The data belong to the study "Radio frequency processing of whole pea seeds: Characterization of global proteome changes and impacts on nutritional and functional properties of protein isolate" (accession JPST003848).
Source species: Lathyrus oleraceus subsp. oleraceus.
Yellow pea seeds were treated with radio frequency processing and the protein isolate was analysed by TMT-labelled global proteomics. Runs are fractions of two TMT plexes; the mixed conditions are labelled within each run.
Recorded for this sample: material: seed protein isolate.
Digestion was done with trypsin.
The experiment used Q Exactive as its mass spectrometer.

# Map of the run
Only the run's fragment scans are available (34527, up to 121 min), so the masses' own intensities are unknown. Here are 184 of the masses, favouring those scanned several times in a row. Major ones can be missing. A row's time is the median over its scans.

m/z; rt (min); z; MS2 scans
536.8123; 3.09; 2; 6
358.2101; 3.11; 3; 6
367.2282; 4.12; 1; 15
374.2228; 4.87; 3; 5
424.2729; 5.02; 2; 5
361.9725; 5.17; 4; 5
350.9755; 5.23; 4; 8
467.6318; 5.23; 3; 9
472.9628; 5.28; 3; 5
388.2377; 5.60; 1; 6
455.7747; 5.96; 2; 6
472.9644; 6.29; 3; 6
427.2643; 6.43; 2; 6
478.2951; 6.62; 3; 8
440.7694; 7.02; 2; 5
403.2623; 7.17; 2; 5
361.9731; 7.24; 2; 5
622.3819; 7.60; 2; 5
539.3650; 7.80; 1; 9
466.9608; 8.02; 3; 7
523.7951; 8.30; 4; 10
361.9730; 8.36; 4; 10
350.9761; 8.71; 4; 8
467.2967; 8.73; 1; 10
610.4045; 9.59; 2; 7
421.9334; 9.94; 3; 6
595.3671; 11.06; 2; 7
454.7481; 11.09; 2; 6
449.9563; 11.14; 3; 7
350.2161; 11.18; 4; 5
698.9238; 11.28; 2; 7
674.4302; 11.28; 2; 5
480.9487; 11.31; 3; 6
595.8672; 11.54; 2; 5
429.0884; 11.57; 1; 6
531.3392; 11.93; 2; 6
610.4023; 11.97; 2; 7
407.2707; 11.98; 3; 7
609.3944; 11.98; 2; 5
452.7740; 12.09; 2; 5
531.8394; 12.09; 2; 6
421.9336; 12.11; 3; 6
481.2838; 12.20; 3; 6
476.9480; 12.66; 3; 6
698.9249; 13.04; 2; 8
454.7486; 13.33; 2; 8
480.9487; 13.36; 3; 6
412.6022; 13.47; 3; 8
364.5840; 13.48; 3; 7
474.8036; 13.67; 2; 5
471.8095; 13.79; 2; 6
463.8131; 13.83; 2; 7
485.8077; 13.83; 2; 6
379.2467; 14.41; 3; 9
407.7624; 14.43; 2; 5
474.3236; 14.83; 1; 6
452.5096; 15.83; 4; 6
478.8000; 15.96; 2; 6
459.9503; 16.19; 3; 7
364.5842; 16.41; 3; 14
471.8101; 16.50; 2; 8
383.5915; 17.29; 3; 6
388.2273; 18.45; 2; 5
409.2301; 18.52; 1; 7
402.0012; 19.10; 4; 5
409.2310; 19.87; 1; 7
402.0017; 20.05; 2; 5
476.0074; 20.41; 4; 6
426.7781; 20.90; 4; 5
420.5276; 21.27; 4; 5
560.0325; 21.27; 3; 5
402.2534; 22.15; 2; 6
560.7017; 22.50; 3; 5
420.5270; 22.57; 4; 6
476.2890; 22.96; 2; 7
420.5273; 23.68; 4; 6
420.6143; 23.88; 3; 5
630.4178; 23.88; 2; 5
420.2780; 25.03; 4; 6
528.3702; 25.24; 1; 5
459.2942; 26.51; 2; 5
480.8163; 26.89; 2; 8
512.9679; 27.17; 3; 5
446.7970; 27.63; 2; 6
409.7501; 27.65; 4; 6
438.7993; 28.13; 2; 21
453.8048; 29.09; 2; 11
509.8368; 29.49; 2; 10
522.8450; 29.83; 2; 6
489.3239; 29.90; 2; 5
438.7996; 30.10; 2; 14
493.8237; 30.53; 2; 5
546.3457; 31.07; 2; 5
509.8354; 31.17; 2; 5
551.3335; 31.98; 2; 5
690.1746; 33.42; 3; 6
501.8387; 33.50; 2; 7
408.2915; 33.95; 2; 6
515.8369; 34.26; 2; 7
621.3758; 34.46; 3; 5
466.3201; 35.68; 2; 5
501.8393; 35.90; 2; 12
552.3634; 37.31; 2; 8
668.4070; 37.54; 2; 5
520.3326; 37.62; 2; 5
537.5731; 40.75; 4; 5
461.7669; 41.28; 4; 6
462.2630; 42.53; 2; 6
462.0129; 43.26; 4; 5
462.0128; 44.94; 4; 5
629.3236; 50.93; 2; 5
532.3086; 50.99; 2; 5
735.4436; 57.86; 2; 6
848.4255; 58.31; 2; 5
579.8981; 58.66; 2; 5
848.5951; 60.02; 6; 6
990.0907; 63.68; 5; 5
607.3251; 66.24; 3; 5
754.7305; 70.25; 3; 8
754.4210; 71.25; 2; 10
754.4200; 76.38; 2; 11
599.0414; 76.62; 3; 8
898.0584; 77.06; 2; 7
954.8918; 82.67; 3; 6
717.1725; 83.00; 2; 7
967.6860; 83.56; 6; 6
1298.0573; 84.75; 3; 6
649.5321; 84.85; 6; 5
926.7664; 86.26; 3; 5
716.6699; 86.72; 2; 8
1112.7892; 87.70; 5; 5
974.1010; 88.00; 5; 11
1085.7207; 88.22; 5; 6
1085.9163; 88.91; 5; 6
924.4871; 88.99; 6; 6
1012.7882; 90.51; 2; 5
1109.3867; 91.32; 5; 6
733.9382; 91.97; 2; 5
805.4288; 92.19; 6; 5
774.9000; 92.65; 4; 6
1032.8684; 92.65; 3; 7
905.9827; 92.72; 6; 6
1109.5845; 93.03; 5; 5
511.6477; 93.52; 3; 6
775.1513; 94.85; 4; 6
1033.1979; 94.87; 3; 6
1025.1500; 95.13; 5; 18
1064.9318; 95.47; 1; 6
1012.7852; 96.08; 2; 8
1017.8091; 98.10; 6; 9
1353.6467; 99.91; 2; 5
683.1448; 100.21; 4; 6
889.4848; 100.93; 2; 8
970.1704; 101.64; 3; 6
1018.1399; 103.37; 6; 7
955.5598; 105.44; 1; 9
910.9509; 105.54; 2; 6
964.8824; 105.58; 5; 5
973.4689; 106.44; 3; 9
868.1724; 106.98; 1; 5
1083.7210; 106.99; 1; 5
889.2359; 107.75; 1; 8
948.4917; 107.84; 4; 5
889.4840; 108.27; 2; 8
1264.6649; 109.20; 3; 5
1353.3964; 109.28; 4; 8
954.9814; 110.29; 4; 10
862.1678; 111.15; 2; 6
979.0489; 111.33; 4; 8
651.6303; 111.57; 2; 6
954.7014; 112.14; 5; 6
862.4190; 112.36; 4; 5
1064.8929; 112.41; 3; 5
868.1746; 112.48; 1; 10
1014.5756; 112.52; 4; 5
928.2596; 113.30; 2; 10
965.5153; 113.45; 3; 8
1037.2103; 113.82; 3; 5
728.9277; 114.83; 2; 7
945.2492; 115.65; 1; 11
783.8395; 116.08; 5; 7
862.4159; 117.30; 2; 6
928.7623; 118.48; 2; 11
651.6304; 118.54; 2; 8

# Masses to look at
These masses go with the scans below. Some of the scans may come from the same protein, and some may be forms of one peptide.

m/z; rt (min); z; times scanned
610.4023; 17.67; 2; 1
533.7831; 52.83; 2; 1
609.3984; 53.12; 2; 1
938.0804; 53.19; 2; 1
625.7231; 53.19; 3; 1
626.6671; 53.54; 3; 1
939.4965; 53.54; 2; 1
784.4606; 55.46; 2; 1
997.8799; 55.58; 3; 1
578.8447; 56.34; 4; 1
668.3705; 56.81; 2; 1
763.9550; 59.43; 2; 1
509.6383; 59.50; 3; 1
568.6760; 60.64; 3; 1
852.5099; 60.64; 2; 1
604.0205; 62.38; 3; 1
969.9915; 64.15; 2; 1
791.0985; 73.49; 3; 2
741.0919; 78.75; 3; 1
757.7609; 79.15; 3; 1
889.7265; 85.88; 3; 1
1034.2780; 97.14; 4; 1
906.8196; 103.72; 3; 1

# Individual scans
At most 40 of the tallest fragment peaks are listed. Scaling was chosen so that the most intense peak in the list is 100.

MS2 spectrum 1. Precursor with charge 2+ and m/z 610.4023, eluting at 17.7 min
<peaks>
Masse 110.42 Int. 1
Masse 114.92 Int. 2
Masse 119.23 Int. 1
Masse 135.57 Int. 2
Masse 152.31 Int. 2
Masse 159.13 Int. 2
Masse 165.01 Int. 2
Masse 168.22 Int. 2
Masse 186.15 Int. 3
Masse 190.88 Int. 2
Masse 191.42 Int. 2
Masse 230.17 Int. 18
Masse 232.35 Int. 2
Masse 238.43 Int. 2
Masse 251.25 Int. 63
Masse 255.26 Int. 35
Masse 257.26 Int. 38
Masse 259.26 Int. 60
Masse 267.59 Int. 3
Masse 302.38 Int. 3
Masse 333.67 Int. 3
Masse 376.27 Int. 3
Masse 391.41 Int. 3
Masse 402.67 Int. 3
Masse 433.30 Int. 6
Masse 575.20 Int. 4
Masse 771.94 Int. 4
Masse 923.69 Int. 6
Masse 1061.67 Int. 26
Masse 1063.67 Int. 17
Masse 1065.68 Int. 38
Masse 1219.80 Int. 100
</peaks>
Matched peaks: nothing assigned
Leading candidate: no reliable match

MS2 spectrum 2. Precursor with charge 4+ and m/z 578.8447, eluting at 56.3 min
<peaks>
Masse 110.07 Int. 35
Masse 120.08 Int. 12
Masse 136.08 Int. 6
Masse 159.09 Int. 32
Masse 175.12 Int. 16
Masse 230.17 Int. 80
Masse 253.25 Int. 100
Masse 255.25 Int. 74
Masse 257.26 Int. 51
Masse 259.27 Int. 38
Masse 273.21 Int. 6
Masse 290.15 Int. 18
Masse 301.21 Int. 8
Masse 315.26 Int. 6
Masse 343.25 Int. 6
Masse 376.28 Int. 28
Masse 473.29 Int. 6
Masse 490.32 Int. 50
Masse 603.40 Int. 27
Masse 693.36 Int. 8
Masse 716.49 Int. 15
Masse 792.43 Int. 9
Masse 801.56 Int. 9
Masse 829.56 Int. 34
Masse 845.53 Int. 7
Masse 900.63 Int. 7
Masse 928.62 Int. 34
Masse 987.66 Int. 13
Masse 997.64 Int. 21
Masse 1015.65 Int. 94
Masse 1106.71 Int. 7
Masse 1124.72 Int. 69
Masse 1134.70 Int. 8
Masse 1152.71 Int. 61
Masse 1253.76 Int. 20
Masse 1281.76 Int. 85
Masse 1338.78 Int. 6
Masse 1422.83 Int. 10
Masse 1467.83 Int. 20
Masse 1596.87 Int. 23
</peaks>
Matched peaks: 1015.65 = b5 | 1281.76 = b7 | 230.17 = whole tag | 1124.72 = a6 | 1152.71 = b6 | 490.32 = y2 | 110.07 = imm(H) | 928.62 = b4 | 829.56 = b3 | 159.09 = imm(W) | 376.28 = y1 | 603.40 = y3 | 1596.87 = b9 | 997.64 = b5-H2O | 1467.83 = b8 | 1253.76 = a7 | 716.49 = y4 | 987.66 = a5 | 801.56 = a3 | 1134.70 = b6-H2O | 845.53 = y5 | 900.63 = a4 | 473.29 = y2-NH3 | 315.26 = a1 | 343.25 = b1
Leading candidate: (+229.16)-IK(+229.16)EVSHEWELINK(+229.16) (99%)
From: Heat shock protein 83 (KIW84_033455, A0A9D4Y1D3)

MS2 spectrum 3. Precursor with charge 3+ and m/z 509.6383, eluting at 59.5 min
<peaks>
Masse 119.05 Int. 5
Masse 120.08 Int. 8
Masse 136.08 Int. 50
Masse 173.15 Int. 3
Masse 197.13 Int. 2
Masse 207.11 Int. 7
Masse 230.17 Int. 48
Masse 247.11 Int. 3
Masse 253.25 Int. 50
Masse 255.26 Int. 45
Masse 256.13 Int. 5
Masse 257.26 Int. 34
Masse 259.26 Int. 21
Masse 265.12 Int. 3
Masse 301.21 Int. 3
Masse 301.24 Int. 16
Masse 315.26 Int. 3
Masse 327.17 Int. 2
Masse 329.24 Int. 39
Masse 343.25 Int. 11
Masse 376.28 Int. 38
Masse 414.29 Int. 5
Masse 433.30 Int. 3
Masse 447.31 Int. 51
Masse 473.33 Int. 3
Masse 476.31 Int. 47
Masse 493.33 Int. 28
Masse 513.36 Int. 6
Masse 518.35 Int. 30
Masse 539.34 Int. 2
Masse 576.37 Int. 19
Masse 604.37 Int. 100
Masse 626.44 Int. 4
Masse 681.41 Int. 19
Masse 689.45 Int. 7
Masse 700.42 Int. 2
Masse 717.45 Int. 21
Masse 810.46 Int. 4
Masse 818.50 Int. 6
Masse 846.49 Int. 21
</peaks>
Matched peaks: 604.37 = b3 | 447.31 = y2 | 136.08 = imm(Y) | 230.17 = whole tag | 476.31 = b2 | 329.24 = b1 | 376.28 = y1 | 518.35 = y3 | 846.49 = b5 | 717.45 = b4 | 576.37 = a3 | 681.41 = y4 | 301.24 = a1 | 120.08 = imm(F) | 689.45 = a4 | 818.50 = a5 | 810.46 = y5 | 700.42 = b4-NH3
Leading candidate: (+229.16)-VFQIEYAAK(+229.16) (99%)
From: Proteasome subunit alpha type (KIW84_012258, A0A9D5BHA0)

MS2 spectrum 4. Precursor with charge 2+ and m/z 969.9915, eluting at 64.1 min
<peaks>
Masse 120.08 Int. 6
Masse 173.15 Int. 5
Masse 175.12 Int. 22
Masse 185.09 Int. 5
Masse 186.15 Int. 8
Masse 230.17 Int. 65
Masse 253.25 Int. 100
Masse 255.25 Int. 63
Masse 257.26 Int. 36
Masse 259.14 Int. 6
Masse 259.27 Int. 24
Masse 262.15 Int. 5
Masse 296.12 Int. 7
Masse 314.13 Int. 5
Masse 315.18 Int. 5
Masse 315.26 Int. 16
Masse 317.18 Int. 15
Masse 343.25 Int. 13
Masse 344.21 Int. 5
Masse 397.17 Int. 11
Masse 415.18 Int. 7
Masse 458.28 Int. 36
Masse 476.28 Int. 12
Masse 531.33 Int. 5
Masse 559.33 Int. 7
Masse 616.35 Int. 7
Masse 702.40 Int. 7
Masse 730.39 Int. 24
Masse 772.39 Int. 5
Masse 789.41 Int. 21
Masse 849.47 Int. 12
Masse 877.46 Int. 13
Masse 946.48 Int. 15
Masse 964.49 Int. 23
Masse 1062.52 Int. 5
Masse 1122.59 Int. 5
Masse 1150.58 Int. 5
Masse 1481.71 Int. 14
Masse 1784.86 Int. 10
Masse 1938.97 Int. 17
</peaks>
Matched peaks: 230.17 = whole tag | 458.28 = b2 | 730.39 = b5 | 964.49 = b7 | 175.12 = y1 | 789.41 = y7 | 1938.97 = precursor | 315.26 = a1 | 946.48 = b7-H2O | 1481.71 = y13 | 877.46 = b6 | 343.25 = b1 | 849.47 = a6 | 476.28 = y4 | 559.33 = b3 | 296.12 = internal PSE-H2O | 702.40 = a5 | 616.35 = b4 | 415.18 = internal PSET | 259.14 = y2-NH3 | 120.08 = imm(F) | 314.13 = internal PSE | 772.39 = y7-NH3 | 1122.59 = a8 | 531.33 = a3 | 1150.58 = b8 | 1062.52 = y9
Leading candidate: (+229.16)-LDTGNFSWPSETVTR (99%)
From: 40S ribosomal protein S8 (KIW84_046117, A0A9D4XLY2)

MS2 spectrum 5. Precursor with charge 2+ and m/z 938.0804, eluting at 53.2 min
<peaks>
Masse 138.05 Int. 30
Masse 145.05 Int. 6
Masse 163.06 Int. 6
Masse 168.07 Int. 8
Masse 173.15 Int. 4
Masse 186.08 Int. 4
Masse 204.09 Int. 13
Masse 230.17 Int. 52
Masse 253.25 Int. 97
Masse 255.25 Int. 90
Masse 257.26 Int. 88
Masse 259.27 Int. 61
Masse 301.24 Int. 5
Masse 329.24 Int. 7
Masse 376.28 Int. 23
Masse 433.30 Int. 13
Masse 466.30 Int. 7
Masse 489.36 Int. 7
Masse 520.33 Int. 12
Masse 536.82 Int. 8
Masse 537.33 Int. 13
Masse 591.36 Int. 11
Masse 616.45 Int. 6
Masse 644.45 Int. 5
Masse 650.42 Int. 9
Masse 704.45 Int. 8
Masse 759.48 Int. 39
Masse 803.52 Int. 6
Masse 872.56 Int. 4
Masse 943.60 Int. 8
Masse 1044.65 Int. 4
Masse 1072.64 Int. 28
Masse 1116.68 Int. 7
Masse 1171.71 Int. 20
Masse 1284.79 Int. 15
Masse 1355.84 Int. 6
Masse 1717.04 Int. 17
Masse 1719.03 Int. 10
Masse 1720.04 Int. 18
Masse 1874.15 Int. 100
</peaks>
Matched peaks: 230.17 = whole tag | 759.48 = b3 | 1072.64 = b6 | 376.28 = y1 | 1171.71 = b7 | 1284.79 = b8 | 433.30 = y2 | 520.33 = y3 | 591.36 = y4 | 943.60 = b5 | 704.45 = y5 | 536.82 = b6^2 | 1116.68 = y9 | 803.52 = y6 | 616.45 = a2 | 1355.84 = b9 | 644.45 = b2 | 872.56 = b4 | 1044.65 = a6
Leading candidate: (+229.16)-GK(+229.16)DIAEVIASGK(+229.16) (99%)
From: Uncharacterized protein (KIW84_062186, A0A9D5A5H5)

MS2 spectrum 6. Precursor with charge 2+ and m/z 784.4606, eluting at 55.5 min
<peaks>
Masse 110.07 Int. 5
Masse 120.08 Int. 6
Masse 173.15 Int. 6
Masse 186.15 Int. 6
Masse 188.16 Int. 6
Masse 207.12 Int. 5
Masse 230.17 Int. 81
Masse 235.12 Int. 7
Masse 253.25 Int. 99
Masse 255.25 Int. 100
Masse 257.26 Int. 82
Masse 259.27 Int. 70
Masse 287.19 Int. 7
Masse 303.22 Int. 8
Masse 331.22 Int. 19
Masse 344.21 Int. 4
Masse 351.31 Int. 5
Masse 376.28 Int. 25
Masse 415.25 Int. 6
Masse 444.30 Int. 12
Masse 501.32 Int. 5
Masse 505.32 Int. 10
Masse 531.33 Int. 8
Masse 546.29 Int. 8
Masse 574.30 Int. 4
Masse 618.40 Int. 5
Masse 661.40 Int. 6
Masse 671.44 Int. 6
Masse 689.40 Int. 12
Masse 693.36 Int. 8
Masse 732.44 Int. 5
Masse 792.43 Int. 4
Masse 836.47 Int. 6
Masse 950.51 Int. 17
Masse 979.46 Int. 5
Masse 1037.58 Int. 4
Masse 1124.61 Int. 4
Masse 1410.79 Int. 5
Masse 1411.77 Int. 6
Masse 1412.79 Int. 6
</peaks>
Matched peaks: 230.17 = whole tag | 376.28 = y1 | 331.22 = b1 | 950.51 = b7 | 444.30 = b2 | 689.40 = b5 | 505.32 = y2 | 531.33 = b3 | 303.22 = a1 | 120.08 = imm(F) | 661.40 = a5 | 836.47 = b6 | 732.44 = y4 | 618.40 = y3 | 1124.61 = y8 | 1037.58 = y7
Leading candidate: (+229.16)-TLSGTFNIEK(+229.16) (99%)
From: a variant or close relative of Kunitz-type trypsin inhibitor-like 2 protein (PIP20-2, O82711)

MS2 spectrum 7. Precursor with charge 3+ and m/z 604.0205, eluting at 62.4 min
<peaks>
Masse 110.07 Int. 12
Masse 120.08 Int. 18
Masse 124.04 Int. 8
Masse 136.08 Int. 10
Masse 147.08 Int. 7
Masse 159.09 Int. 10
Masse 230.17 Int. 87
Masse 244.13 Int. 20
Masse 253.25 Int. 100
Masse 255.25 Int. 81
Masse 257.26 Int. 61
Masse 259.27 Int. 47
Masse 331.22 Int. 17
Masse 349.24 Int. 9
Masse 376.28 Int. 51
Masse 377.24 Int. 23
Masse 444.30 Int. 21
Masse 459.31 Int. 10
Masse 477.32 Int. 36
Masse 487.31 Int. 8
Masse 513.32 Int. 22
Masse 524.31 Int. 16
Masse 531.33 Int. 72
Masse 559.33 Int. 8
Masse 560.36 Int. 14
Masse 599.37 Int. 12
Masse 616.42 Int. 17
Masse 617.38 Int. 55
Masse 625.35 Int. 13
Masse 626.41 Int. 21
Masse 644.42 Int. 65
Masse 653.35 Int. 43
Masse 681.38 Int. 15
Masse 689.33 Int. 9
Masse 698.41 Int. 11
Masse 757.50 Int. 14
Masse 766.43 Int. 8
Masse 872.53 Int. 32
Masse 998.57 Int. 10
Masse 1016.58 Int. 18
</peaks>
Matched peaks: 230.17 = whole tag | 531.33 = b3 | 644.42 = b4 | 617.38 = y4-CH4SO | 376.28 = y1 | 477.32 = y2 | 872.53 = b6 | 513.32 = b3-H2O | 444.30 = b2 | 626.41 = b4-H2O | 1016.58 = b8 | 616.42 = a4 | 331.22 = b1 | 681.38 = y4 | 560.36 = y3-CH4SO | 757.50 = b5 | 459.31 = y2-H2O | 998.57 = b8-H2O
Leading candidate: (+229.16)-TLSIIDSGIGM(+15.99)TK(+229.16) (99%)
From: Heat shock protein 83 (KIW84_033455, A0A9D4Y1D3)

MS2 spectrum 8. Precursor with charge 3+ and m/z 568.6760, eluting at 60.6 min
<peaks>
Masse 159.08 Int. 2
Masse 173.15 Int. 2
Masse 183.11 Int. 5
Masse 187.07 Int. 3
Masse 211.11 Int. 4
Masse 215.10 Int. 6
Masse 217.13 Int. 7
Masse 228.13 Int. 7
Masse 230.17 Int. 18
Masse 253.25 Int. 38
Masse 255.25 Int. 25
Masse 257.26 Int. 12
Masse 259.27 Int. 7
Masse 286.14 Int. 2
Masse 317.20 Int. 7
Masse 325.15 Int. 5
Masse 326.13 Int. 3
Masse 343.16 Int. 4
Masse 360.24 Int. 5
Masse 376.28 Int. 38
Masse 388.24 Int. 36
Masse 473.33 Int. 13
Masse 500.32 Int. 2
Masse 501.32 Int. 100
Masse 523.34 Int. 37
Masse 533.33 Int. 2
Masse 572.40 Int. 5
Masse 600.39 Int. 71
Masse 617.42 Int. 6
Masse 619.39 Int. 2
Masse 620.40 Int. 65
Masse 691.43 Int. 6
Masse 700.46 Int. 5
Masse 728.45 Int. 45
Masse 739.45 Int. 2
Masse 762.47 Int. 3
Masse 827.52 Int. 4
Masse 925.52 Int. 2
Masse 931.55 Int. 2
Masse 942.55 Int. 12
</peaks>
Matched peaks: 501.32 = b3 | 600.39 = b4 | 620.40 = y3 | 728.45 = b5 | 376.28 = y1 | 523.34 = y2 | 388.24 = b2 | 230.17 = whole tag | 473.33 = a3 | 942.55 = b7 | 317.20 = b1 | 228.13 = internal VQ | 215.10 = internal VD | 691.43 = y4 | 360.24 = a2 | 572.40 = a4 | 700.46 = a5 | 343.16 = internal QVD | 827.52 = b6 | 762.47 = y5 | 187.07 = internal DA | 286.14 = internal VDA | 159.08 = internal DA-CO | 925.52 = b7-NH3
Leading candidate: (+229.16)-SAIVQVDAAPFK(+229.16) (99%)
From: 40S ribosomal protein S8 (KIW84_046117, A0A9D4XLY2)

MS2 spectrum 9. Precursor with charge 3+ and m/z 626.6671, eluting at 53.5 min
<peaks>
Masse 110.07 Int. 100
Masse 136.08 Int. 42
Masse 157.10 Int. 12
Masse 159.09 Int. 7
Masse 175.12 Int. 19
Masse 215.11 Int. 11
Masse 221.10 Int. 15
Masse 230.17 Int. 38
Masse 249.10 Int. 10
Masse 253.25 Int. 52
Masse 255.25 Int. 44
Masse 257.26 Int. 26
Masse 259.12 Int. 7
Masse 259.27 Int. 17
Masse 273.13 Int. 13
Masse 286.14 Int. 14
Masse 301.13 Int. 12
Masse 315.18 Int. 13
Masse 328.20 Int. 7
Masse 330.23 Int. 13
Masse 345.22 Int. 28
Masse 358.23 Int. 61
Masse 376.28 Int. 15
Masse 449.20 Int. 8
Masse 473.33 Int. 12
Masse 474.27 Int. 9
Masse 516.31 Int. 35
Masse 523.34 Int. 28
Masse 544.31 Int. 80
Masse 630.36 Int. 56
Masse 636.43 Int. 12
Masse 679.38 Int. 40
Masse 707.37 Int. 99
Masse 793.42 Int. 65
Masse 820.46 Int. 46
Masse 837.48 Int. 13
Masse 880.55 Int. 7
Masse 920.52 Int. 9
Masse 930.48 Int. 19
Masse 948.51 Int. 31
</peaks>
Matched peaks: 110.07 = imm(H) | 707.37 = b3 | 544.31 = b2 | 793.42 = y7 | 358.23 = b1 | 630.36 = y6 | 820.46 = b4 | 136.08 = imm(Y) | 679.38 = a3 | 230.17 = whole tag | 516.31 = a2 | 948.51 = b5 | 345.22 = y3 | 175.12 = y1 | 930.48 = y8 | 286.14 = internal GVE | 330.23 = a1 | 273.13 = internal HY-CO | 301.13 = internal HY | 157.10 = internal GV | 215.11 = y2-NH3 | 920.52 = a5 | 474.27 = y4 | 449.20 = internal YGVE | 159.09 = imm(W) | 328.20 = y3-NH3
Leading candidate: (+229.16)-QWYLQHYGVEIGR (99%)
From: 40S ribosomal protein S8 (KIW84_046117, A0A9D4XLY2)

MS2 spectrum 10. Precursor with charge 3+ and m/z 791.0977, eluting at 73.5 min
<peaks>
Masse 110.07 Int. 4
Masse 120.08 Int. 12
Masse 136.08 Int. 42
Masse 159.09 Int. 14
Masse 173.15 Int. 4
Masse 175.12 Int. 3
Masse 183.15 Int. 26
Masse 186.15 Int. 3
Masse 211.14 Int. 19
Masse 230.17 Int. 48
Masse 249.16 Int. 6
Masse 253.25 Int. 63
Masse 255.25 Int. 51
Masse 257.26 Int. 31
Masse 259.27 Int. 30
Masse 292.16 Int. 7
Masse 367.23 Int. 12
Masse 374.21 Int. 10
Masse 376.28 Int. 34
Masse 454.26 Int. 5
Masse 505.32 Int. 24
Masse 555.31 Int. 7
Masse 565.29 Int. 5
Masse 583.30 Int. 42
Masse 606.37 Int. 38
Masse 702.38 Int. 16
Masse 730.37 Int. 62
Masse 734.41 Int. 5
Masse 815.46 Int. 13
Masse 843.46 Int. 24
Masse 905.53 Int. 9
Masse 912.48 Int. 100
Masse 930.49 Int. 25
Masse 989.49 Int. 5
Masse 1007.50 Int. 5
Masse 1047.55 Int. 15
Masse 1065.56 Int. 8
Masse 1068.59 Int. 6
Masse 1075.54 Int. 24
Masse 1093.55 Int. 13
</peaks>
Matched peaks: 912.48 = b6-H2O | 730.37 = b4 | 230.17 = whole tag | 136.08 = imm(Y) | 583.30 = b3 | 606.37 = y3 | 376.28 = y1 | 183.15 = internal PI-CO | 930.49 = b6 | 1075.54 = b7-H2O | 505.32 = y2 | 843.46 = b5 | 211.14 = internal PI | 702.38 = a4 | 159.09 = imm(W) | 1093.55 = b7 | 815.46 = a5 | 120.08 = imm(F) | 367.23 = b1 | 374.21 = internal YPI | 905.53 = y5 | 1065.56 = a7 | 555.31 = a3 | 292.16 = b3^2 | 1068.59 = y6 | 454.26 = b2 | 565.29 = b3-H2O | 110.07 = imm(H)
Leading candidate: (+229.16)-HSEFISYPIYLWTEK(+229.16) (99%)
From: Heat shock protein 83 (KIW84_033455, A0A9D4Y1D3)

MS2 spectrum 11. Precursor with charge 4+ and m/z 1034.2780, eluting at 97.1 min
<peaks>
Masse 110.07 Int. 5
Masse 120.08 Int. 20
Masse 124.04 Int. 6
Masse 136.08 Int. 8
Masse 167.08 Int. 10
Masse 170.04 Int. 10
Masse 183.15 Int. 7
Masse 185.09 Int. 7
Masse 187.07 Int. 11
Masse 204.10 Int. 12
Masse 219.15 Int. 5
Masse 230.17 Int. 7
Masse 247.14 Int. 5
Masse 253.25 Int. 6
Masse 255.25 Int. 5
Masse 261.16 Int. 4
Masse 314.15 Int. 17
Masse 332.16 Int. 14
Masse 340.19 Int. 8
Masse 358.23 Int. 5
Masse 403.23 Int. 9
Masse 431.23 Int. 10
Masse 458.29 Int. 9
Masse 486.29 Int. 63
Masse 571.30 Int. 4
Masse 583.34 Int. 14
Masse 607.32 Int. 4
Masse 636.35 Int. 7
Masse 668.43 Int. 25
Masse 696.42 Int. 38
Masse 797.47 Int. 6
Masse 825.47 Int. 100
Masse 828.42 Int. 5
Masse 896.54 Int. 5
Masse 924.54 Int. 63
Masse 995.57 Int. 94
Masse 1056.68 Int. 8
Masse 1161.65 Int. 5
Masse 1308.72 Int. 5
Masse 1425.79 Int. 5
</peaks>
Matched peaks: nothing assigned
Leading candidate: unknown

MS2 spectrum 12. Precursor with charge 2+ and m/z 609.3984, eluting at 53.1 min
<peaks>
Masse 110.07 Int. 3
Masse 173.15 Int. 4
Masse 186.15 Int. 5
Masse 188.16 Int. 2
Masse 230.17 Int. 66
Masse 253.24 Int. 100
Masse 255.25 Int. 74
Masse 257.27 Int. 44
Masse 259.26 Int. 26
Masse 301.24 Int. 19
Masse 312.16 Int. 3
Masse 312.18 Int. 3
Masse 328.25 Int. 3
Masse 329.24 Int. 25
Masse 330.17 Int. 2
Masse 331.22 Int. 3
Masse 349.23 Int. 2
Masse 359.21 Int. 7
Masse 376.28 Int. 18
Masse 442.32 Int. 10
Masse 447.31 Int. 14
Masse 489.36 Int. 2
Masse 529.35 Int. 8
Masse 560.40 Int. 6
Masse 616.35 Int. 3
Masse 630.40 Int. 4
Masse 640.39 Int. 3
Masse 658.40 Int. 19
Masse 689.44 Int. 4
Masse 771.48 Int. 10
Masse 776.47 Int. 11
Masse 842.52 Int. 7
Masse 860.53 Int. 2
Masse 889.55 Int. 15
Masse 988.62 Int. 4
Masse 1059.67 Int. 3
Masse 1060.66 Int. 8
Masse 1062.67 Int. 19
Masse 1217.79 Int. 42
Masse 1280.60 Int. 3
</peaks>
Matched peaks: 230.17 = whole tag | 1217.79 = precursor | 329.24 = b1 | 301.24 = a1 | 658.40 = b4 | 376.28 = y1 | 889.55 = y6 | 447.31 = y2 | 771.48 = b5 | 529.35 = b3 | 842.52 = b6 | 560.40 = y3 | 689.44 = y4 | 630.40 = a4 | 640.39 = b4-H2O | 312.16 = internal VTE-H2O | 330.17 = internal VTE
Leading candidate: (+229.16)-VVTELAK(+229.16) (95%)
From: Dienelactone hydrolase domain-containing protein (KIW84_041101, A0A9D4XAN3)

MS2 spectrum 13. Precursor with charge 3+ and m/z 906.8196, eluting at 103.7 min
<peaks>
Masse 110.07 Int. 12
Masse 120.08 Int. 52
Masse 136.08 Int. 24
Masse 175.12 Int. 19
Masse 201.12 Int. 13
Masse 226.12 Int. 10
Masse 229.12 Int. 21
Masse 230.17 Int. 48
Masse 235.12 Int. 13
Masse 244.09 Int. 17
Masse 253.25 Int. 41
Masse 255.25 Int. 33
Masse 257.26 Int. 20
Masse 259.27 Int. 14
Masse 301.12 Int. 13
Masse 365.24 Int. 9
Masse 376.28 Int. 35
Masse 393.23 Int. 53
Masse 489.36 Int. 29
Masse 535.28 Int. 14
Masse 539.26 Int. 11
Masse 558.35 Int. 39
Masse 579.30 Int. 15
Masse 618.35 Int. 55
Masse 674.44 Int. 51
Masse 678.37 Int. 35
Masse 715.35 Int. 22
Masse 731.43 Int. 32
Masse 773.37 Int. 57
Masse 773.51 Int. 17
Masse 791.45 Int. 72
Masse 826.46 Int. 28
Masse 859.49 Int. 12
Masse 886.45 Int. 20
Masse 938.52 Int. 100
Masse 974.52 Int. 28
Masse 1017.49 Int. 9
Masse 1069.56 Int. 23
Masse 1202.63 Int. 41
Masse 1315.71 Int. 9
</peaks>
Matched peaks: 938.52 = b6 | 791.45 = b5 | 120.08 = imm(F) | 674.44 = y4 | 230.17 = whole tag | 376.28 = y1 | 678.37 = b4 | 489.36 = y2 | 136.08 = imm(Y) | 1069.56 = b7 | 773.51 = y5 | 579.30 = b3
Leading candidate: (+229.16)-GYEVLFMVDAIDEYAVGQLK(+229.16) (90%)
From: Heat shock protein 83 (KIW84_033455, A0A9D4Y1D3)

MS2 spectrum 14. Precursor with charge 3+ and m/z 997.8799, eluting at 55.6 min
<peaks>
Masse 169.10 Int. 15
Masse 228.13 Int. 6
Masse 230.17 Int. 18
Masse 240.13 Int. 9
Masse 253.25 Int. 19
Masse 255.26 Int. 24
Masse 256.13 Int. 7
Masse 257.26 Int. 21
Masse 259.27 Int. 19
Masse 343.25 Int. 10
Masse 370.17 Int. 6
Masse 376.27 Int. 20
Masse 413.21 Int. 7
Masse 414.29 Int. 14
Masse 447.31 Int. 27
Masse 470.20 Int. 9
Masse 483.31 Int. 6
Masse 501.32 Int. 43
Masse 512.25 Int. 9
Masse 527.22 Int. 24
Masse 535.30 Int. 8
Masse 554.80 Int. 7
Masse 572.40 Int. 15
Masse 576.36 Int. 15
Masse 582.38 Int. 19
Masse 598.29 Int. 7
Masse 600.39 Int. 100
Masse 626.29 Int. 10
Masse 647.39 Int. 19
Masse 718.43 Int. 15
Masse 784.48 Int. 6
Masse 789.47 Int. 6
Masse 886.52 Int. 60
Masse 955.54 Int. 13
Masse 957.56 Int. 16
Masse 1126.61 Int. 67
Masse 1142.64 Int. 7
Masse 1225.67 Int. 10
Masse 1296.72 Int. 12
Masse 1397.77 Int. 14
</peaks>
Matched peaks: 600.39 = b4 | 1126.61 = b12 | 886.52 = y7 | 501.32 = b3 | 447.31 = y2 | 376.27 = y1 | 647.39 = y4 | 582.38 = b4-H2O | 230.17 = whole tag | 957.56 = y8 | 572.40 = a4 | 718.43 = y5 | 576.36 = y3 | 169.10 = internal AP | 1397.77 = y14 | 414.29 = b2 | 955.54 = b9 | 1296.72 = b14 | 343.25 = b1 | 1225.67 = b13 | 240.13 = internal AAP | 1142.64 = y11 | 256.13 = internal PAS | 483.31 = b3-H2O | 228.13 = internal GVA | 370.17 = internal PASGG | 789.47 = y6 | 784.48 = b6
Leading candidate: (+229.16)-LASVPSGGGGGGVAVGAAPASGGAAPAAAEAK(+229.16) (99%)
From: Uncharacterized protein (KIW84_062186, A0A9D5A5H5)

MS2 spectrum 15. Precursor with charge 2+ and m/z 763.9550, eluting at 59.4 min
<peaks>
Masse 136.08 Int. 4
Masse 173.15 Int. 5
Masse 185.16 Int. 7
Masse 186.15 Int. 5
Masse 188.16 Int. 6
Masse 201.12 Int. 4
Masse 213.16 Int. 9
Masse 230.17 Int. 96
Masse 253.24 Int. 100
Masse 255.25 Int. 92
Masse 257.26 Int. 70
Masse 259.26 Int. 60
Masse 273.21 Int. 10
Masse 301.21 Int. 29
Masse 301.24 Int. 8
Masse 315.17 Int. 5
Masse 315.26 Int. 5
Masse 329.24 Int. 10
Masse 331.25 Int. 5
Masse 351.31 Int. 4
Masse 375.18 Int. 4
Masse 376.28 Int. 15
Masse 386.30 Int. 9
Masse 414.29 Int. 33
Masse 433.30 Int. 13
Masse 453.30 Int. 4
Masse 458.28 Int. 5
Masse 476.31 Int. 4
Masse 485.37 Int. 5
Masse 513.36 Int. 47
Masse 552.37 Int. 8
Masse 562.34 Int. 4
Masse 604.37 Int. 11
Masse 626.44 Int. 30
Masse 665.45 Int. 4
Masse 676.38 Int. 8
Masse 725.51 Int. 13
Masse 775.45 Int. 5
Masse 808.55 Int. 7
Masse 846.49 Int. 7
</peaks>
Same neutral mass as scan 3, at another charge and at about the same time. The peaks in common include scan 3's b1, b2, b3, b5 and y1.
Matched peaks: 230.17 = whole tag | 376.28 = y1 | 604.37 = b3 | 329.24 = b1 | 301.24 = a1 | 846.49 = b5 | 136.08 = imm(Y) | 476.31 = b2
Leading candidate: (+229.16)-VFQIEYAAK(+229.16) (90%)
From: Proteasome subunit alpha type (KIW84_012258, A0A9D5BHA0)

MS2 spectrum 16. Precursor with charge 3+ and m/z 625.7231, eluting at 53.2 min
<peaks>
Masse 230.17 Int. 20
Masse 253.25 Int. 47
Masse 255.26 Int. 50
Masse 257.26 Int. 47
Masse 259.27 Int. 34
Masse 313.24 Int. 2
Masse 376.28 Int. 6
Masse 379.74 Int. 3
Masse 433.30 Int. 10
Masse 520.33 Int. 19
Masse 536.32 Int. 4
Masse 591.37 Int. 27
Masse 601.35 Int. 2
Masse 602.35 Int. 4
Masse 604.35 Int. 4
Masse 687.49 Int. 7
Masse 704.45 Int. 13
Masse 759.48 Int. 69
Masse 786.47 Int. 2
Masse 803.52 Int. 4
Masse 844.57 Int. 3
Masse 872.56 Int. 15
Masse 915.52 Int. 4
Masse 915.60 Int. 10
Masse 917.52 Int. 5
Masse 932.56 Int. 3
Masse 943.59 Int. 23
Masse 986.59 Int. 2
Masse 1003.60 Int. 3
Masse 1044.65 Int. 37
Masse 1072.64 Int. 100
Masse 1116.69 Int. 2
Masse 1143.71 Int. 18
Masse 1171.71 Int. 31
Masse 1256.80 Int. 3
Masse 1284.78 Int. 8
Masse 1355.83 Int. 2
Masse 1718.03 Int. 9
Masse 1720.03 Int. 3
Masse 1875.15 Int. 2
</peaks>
The same neutral mass as scan 5, at another charge and at about the same time. Shared peaks include that scan's b9, y1, y2, y3, y4, y5, y6 and y9.
Matched peaks: 1072.64 = b6 | 759.48 = b3 | 1044.65 = a6 | 1171.71 = b7 | 591.37 = y4 | 943.59 = b5 | 230.17 = whole tag | 520.33 = y3 | 1143.71 = a7 | 872.56 = b4 | 704.45 = y5 | 915.60 = a5 | 433.30 = y2 | 1284.78 = b8 | 376.28 = y1 | 803.52 = y6 | 932.56 = y7 | 1256.80 = a8 | 844.57 = a4 | 1003.60 = y8 | 1355.83 = b9 | 1116.69 = y9 | 1875.15 = precursor | 786.47 = y11-NH3^2
Leading candidate: (+229.16)-GK(+229.16)DIAEVIASGK(+229.16) (99%)
From: Uncharacterized protein (KIW84_062186, A0A9D5A5H5)

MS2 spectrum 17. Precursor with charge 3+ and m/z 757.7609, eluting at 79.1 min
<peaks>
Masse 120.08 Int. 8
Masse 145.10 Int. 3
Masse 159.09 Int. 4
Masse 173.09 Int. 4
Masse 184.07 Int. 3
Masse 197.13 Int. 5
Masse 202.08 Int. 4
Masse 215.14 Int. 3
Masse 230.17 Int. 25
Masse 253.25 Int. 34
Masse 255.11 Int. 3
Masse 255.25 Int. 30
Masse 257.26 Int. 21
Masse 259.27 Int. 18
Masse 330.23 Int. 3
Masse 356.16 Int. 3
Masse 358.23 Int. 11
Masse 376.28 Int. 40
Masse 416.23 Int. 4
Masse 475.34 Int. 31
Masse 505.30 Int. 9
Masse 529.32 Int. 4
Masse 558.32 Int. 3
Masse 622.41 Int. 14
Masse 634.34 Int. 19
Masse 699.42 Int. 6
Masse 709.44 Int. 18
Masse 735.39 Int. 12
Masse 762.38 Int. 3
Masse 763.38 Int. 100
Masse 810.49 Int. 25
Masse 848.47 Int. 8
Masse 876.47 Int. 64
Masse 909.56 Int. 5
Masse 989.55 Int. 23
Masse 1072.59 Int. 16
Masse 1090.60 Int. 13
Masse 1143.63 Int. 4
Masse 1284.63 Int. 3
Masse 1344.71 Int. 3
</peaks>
Matched peaks: 763.38 = b4 | 876.47 = b5 | 376.28 = y1 | 475.34 = y2 | 810.49 = y5 | 230.17 = whole tag | 989.55 = b6 | 634.34 = b3 | 709.44 = y4 | 1072.59 = b7-H2O | 622.41 = y3 | 1090.60 = b7 | 735.39 = a4 | 358.23 = b1 | 505.30 = b2 | 848.47 = a5 | 120.08 = imm(F) | 197.13 = internal LT-H2O | 909.56 = y6 | 202.08 = internal NS | 1143.63 = b8-H2O | 173.09 = internal TA | 184.07 = internal NS-H2O | 215.14 = internal LT | 330.23 = a1 | 145.10 = internal TA-CO
Leading candidate: (+229.16)-QFEEILTANSVTSFVK(+229.16) (99%)
From: Dienelactone hydrolase domain-containing protein (KIW84_041101, A0A9D4XAN3)

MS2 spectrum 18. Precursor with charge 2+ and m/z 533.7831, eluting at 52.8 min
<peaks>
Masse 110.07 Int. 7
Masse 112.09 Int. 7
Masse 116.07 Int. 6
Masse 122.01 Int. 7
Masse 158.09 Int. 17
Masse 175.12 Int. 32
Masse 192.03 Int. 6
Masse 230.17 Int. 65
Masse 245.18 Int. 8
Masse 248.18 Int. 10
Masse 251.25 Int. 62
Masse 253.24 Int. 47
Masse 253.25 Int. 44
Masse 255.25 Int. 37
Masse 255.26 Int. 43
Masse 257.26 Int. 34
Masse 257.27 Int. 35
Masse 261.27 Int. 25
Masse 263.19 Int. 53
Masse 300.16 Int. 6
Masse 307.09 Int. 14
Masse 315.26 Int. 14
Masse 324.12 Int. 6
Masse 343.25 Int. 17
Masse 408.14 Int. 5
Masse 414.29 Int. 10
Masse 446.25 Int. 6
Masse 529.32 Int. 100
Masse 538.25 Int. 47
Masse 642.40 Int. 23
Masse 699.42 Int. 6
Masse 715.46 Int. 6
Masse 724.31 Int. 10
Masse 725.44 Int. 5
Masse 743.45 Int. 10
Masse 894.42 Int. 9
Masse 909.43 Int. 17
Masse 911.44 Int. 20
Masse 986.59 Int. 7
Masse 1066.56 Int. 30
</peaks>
Matched peaks: 529.32 = b3 | 230.17 = whole tag | 538.25 = y4 | 175.12 = y1 | 1066.56 = precursor | 642.40 = b4 | 343.25 = b1 | 158.09 = y1-NH3 | 307.09 = y2-NH3 | 315.26 = a1 | 724.31 = y6 | 743.45 = b5 | 414.29 = b2 | 112.09 = imm(R-NH3) | 324.12 = y2 | 715.46 = a5 | 300.16 = internal ADL | 725.44 = b5-H2O | 408.14 = y3-NH3
Leading candidate: [+229.1629]-LADLTC[+45.9877]R (90%)
From: Proteasome subunit alpha type (KIW84_012258, A0A9D5BHA0)

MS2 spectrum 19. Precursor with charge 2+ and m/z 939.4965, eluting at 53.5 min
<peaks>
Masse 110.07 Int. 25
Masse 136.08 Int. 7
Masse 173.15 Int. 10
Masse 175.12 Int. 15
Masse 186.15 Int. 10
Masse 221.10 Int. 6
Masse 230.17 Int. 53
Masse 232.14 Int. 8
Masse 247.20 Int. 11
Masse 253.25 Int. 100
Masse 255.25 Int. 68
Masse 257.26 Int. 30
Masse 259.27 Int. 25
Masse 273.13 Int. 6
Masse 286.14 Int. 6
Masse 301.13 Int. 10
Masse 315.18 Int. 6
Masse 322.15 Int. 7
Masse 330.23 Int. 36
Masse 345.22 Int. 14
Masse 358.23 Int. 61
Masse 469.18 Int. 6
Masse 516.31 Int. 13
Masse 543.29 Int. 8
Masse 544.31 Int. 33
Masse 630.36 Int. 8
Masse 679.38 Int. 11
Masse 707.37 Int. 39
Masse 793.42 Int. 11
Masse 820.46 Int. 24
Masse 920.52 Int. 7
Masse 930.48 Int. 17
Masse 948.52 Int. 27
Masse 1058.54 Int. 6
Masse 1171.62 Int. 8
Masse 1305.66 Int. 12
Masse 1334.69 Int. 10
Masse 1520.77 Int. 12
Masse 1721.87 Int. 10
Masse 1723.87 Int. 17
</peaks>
The same neutral mass as scan 9, in a different charge state and at about the same time. Recurring here: scan 9's b3, b4, b5, y1, y3, y6, y7 and y8.
Matched peaks: 358.23 = b1 | 230.17 = whole tag | 707.37 = b3 | 330.23 = a1 | 544.31 = b2 | 948.52 = b5 | 110.07 = imm(H) | 820.46 = b4 | 930.48 = y8 | 175.12 = y1 | 345.22 = y3 | 516.31 = a2 | 1520.77 = y12 | 1305.66 = b8 | 679.38 = a3 | 793.42 = y7 | 1334.69 = y11 | 301.13 = internal HY | 232.14 = y2 | 630.36 = y6 | 543.29 = b6^2 | 1171.62 = y10 | 920.52 = a5 | 136.08 = imm(Y) | 273.13 = internal HY-CO | 286.14 = internal GVE | 1058.54 = y9
Leading candidate: (+229.16)-QWYLQHYGVEIGR (99%)
From: 40S ribosomal protein S8 (KIW84_046117, A0A9D4XLY2)

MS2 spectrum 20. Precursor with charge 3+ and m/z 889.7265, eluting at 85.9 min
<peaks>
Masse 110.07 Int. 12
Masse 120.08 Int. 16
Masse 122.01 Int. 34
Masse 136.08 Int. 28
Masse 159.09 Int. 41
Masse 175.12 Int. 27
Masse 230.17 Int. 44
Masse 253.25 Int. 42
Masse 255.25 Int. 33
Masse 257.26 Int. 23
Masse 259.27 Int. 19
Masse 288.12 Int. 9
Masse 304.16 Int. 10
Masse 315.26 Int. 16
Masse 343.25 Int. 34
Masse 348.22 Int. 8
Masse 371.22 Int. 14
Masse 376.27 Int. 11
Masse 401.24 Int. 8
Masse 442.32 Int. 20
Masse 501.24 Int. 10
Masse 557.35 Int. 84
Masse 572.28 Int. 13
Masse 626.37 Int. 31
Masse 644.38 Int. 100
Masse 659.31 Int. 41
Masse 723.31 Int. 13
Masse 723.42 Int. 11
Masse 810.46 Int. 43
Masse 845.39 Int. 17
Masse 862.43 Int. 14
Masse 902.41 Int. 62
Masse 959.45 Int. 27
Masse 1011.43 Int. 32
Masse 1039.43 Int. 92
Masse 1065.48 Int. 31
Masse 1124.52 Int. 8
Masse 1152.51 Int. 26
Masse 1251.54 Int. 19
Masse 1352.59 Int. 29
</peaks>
Matched peaks: 644.38 = b4 | 1039.43 = b7 | 557.35 = b3 | 902.41 = y8-CH4SO | 230.17 = whole tag | 659.31 = y6-CH4SO | 159.09 = imm(W) | 343.25 = b1 | 1011.43 = a7 | 1065.48 = y9-CH4SO | 626.37 = b4-H2O | 1352.59 = y12-CH4SO | 136.08 = imm(Y) | 175.12 = y1 | 1152.51 = b8 | 442.32 = b2 | 1251.54 = y11-CH4SO | 845.39 = y7-CH4SO | 315.26 = a1 | 572.28 = y5-CH4SO | 723.31 = y6 | 723.42 = b5-H2O | 501.24 = y4-CH4SO | 304.16 = y2 | 288.12 = internal TGE | 1124.52 = a8
Leading candidate: [+229.1629]-IVDSPC[+45.9877]C[+45.9877]LVTGEYGWSANM[+15.9949]ER (90%)
From: Heat shock protein 83 (KIW84_033455, A0A9D4Y1D3)

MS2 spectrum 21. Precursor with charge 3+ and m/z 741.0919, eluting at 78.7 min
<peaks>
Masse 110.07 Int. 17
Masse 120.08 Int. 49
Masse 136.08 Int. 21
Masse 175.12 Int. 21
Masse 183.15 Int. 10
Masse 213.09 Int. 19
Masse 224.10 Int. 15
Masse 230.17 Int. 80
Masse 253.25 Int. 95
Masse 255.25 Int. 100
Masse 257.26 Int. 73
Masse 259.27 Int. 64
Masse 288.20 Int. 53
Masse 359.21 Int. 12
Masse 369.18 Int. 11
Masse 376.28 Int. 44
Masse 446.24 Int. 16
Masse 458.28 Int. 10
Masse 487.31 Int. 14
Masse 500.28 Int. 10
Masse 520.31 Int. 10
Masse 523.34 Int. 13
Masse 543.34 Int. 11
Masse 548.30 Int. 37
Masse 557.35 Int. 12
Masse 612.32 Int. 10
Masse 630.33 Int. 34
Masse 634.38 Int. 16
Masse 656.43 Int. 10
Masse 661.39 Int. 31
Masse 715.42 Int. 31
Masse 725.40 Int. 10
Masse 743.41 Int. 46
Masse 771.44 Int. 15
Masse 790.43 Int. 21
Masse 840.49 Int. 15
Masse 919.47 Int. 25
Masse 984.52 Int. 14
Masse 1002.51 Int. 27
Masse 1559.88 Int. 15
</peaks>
Matched peaks: 230.17 = whole tag | 288.20 = y2 | 743.41 = b5 | 630.33 = b4 | 715.42 = a5 | 175.12 = y1 | 446.24 = b2 | 840.49 = y8 | 984.52 = b8 | 359.21 = b1 | 500.28 = y4 | 725.40 = b5-H2O | 612.32 = b4-H2O
Leading candidate: (+229.16)-ESPSLPSGVQGLGLGLPDLR (90%)
From: Uncharacterized protein (KIW84_042216, A0A9D5ASS7)

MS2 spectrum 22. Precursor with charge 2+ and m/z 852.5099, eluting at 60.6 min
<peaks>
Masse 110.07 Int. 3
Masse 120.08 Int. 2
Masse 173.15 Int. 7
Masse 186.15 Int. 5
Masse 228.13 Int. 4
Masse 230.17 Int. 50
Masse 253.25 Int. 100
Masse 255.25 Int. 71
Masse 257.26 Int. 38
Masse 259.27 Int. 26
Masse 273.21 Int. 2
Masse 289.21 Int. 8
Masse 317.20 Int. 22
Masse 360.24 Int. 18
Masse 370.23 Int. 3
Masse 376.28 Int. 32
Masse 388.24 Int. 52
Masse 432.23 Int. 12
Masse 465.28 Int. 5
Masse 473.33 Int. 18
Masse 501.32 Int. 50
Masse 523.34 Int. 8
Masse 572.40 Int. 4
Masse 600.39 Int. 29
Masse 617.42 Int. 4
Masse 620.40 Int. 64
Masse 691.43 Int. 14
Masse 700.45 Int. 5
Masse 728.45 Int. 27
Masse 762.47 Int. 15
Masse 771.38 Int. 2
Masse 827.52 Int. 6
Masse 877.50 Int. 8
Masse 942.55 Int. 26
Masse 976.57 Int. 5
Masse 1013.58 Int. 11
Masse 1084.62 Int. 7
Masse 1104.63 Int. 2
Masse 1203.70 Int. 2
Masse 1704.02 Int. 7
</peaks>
Same neutral mass as scan 8, at another charge and at about the same time. The peaks in common include scan 8's b5, b6, b7, y1, y2, y3, y4 and y5.
Matched peaks: 620.40 = y3 | 388.24 = b2 | 501.32 = b3 | 230.17 = whole tag | 376.28 = y1 | 600.39 = b4 | 728.45 = b5 | 942.55 = b7 | 317.20 = b1 | 473.33 = a3 | 360.24 = a2 | 762.47 = y5 | 691.43 = y4 | 1013.58 = b8 | 289.21 = a1 | 877.50 = y6 | 523.34 = y2 | 1704.02 = precursor | 1084.62 = b9 | 827.52 = b6 | 976.57 = y7 | 700.45 = a5 | 572.40 = a4 | 228.13 = internal VQ | 370.23 = b2-H2O | 120.08 = imm(F) | 1203.70 = y9 | 1104.63 = y8
Leading candidate: (+229.16)-SAIVQVDAAPFK(+229.16) (99%)
From: 40S ribosomal protein S8 (KIW84_046117, A0A9D4XLY2)

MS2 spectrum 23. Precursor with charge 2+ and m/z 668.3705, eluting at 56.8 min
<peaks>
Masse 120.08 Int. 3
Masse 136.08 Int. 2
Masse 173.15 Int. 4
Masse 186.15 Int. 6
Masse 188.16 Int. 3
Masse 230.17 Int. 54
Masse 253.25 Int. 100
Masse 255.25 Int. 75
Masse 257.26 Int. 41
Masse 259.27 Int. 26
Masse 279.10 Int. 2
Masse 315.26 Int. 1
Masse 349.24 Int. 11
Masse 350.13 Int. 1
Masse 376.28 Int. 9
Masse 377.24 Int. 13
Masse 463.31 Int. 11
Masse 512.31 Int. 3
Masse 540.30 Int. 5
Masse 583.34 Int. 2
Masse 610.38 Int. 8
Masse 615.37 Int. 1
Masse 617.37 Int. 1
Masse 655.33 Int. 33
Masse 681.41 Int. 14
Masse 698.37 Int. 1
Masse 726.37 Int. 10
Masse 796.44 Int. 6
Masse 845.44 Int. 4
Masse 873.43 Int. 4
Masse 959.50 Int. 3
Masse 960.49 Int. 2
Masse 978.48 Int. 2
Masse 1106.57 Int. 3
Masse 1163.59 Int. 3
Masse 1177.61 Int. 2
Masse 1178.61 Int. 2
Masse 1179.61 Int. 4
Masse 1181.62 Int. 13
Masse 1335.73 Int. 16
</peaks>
Matched peaks: 230.17 = whole tag | 655.33 = b3 | 1335.73 = precursor | 681.41 = y4 | 377.24 = b1 | 463.31 = y2 | 349.24 = a1 | 726.37 = b4 | 376.28 = y1 | 610.38 = y3 | 796.44 = y5 | 540.30 = b2 | 873.43 = b5 | 845.44 = a5 | 120.08 = imm(F) | 959.50 = y6 | 512.31 = a2 | 136.08 = imm(Y) | 350.13 = internal YDA | 698.37 = a4
Leading candidate: (+229.16)-FYDAFSK(+229.16) (99%)
From: Heat shock protein 83 (KIW84_033455, A0A9D4Y1D3)

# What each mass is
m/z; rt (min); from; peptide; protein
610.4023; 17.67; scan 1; unassigned; -
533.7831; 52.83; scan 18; [+229.1629]-LADLTC[+45.9877]R; Proteasome subunit alpha type (A0A9D5BHA0)
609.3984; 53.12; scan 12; (+229.16)-VVTELAK(+229.16); Dienelactone hydrolase domain-containing protein (A0A9D4XAN3)
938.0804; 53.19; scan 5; (+229.16)-GK(+229.16)DIAEVIASGK(+229.16); Uncharacterized protein (A0A9D5A5H5)
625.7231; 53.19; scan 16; (+229.16)-GK(+229.16)DIAEVIASGK(+229.16); Uncharacterized protein (A0A9D5A5H5)
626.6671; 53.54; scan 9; (+229.16)-QWYLQHYGVEIGR; 40S ribosomal protein S8 (A0A9D4XLY2)
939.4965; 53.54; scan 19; (+229.16)-QWYLQHYGVEIGR; 40S ribosomal protein S8 (A0A9D4XLY2)
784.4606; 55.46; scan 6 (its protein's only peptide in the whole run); (+229.16)-TLSGTFNIEK(+229.16); a variant or close relative of PIP20-2 (rests on one peptide)
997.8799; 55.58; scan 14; (+229.16)-LASVPSGGGGGGVAVGAAPASGGAAPAAAEAK(+229.16); Uncharacterized protein (A0A9D5A5H5)
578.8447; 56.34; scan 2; (+229.16)-IK(+229.16)EVSHEWELINK(+229.16); Heat shock protein 83 (A0A9D4Y1D3)
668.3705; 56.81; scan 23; (+229.16)-FYDAFSK(+229.16); Heat shock protein 83 (A0A9D4Y1D3)
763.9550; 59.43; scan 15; (+229.16)-VFQIEYAAK(+229.16); Proteasome subunit alpha type (A0A9D5BHA0)
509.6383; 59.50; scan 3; (+229.16)-VFQIEYAAK(+229.16); Proteasome subunit alpha type (A0A9D5BHA0)
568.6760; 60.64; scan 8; (+229.16)-SAIVQVDAAPFK(+229.16); 40S ribosomal protein S8 (A0A9D4XLY2)
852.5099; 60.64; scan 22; (+229.16)-SAIVQVDAAPFK(+229.16); 40S ribosomal protein S8 (A0A9D4XLY2)
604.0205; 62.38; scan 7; (+229.16)-TLSIIDSGIGM(+15.99)TK(+229.16); Heat shock protein 83 (A0A9D4Y1D3)
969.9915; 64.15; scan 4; (+229.16)-LDTGNFSWPSETVTR; 40S ribosomal protein S8 (A0A9D4XLY2)
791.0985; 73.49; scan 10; (+229.16)-HSEFISYPIYLWTEK(+229.16); Heat shock protein 83 (A0A9D4Y1D3)
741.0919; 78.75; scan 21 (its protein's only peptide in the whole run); (+229.16)-ESPSLPSGVQGLGLGLPDLR; Uncharacterized protein (A0A9D5ASS7) (rests on one peptide)
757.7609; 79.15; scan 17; (+229.16)-QFEEILTANSVTSFVK(+229.16); Dienelactone hydrolase domain-containing protein (A0A9D4XAN3)
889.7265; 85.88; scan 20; [+229.1629]-IVDSPC[+45.9877]C[+45.9877]LVTGEYGWSANM[+15.9949]ER; Heat shock protein 83 (A0A9D4Y1D3)
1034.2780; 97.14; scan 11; unassigned; -
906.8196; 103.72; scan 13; (+229.16)-GYEVLFMVDAIDEYAVGQLK(+229.16); Heat shock protein 83 (A0A9D4Y1D3)

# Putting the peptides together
- Scans 2, 7, 10, 13, 20 and 23: 6 peptides of Heat shock protein 83 (KIW84_033455, A0A9D4Y1D3). These scans cover residues 75-87, 198-212, 250-262, 407-413, 485-504 and 563-583 of its 698 residues.
- Scans 3, 15 and 18: 2 peptides of Proteasome subunit alpha type (KIW84_012258, A0A9D5BHA0). These scans cover residues 44-52 and 204-210 of its 272 residues.
- Scans 4, 8, 9, 19 and 22: 3 peptides of 40S ribosomal protein S8 (KIW84_046117, A0A9D4XLY2). These scans cover residues 61-75 and 100-124 of its 216 residues.
- Scans 5, 14 and 16: 2 peptides of Uncharacterized protein (KIW84_062186, A0A9D5A5H5). These scans cover residues 48-59 and 62-93 of its 116 residues.
- Scans 12 and 17: 2 peptides of Dienelactone hydrolase domain-containing protein (KIW84_041101, A0A9D4XAN3). These scans cover residues 132-138 and 183-198 of its 238 residues.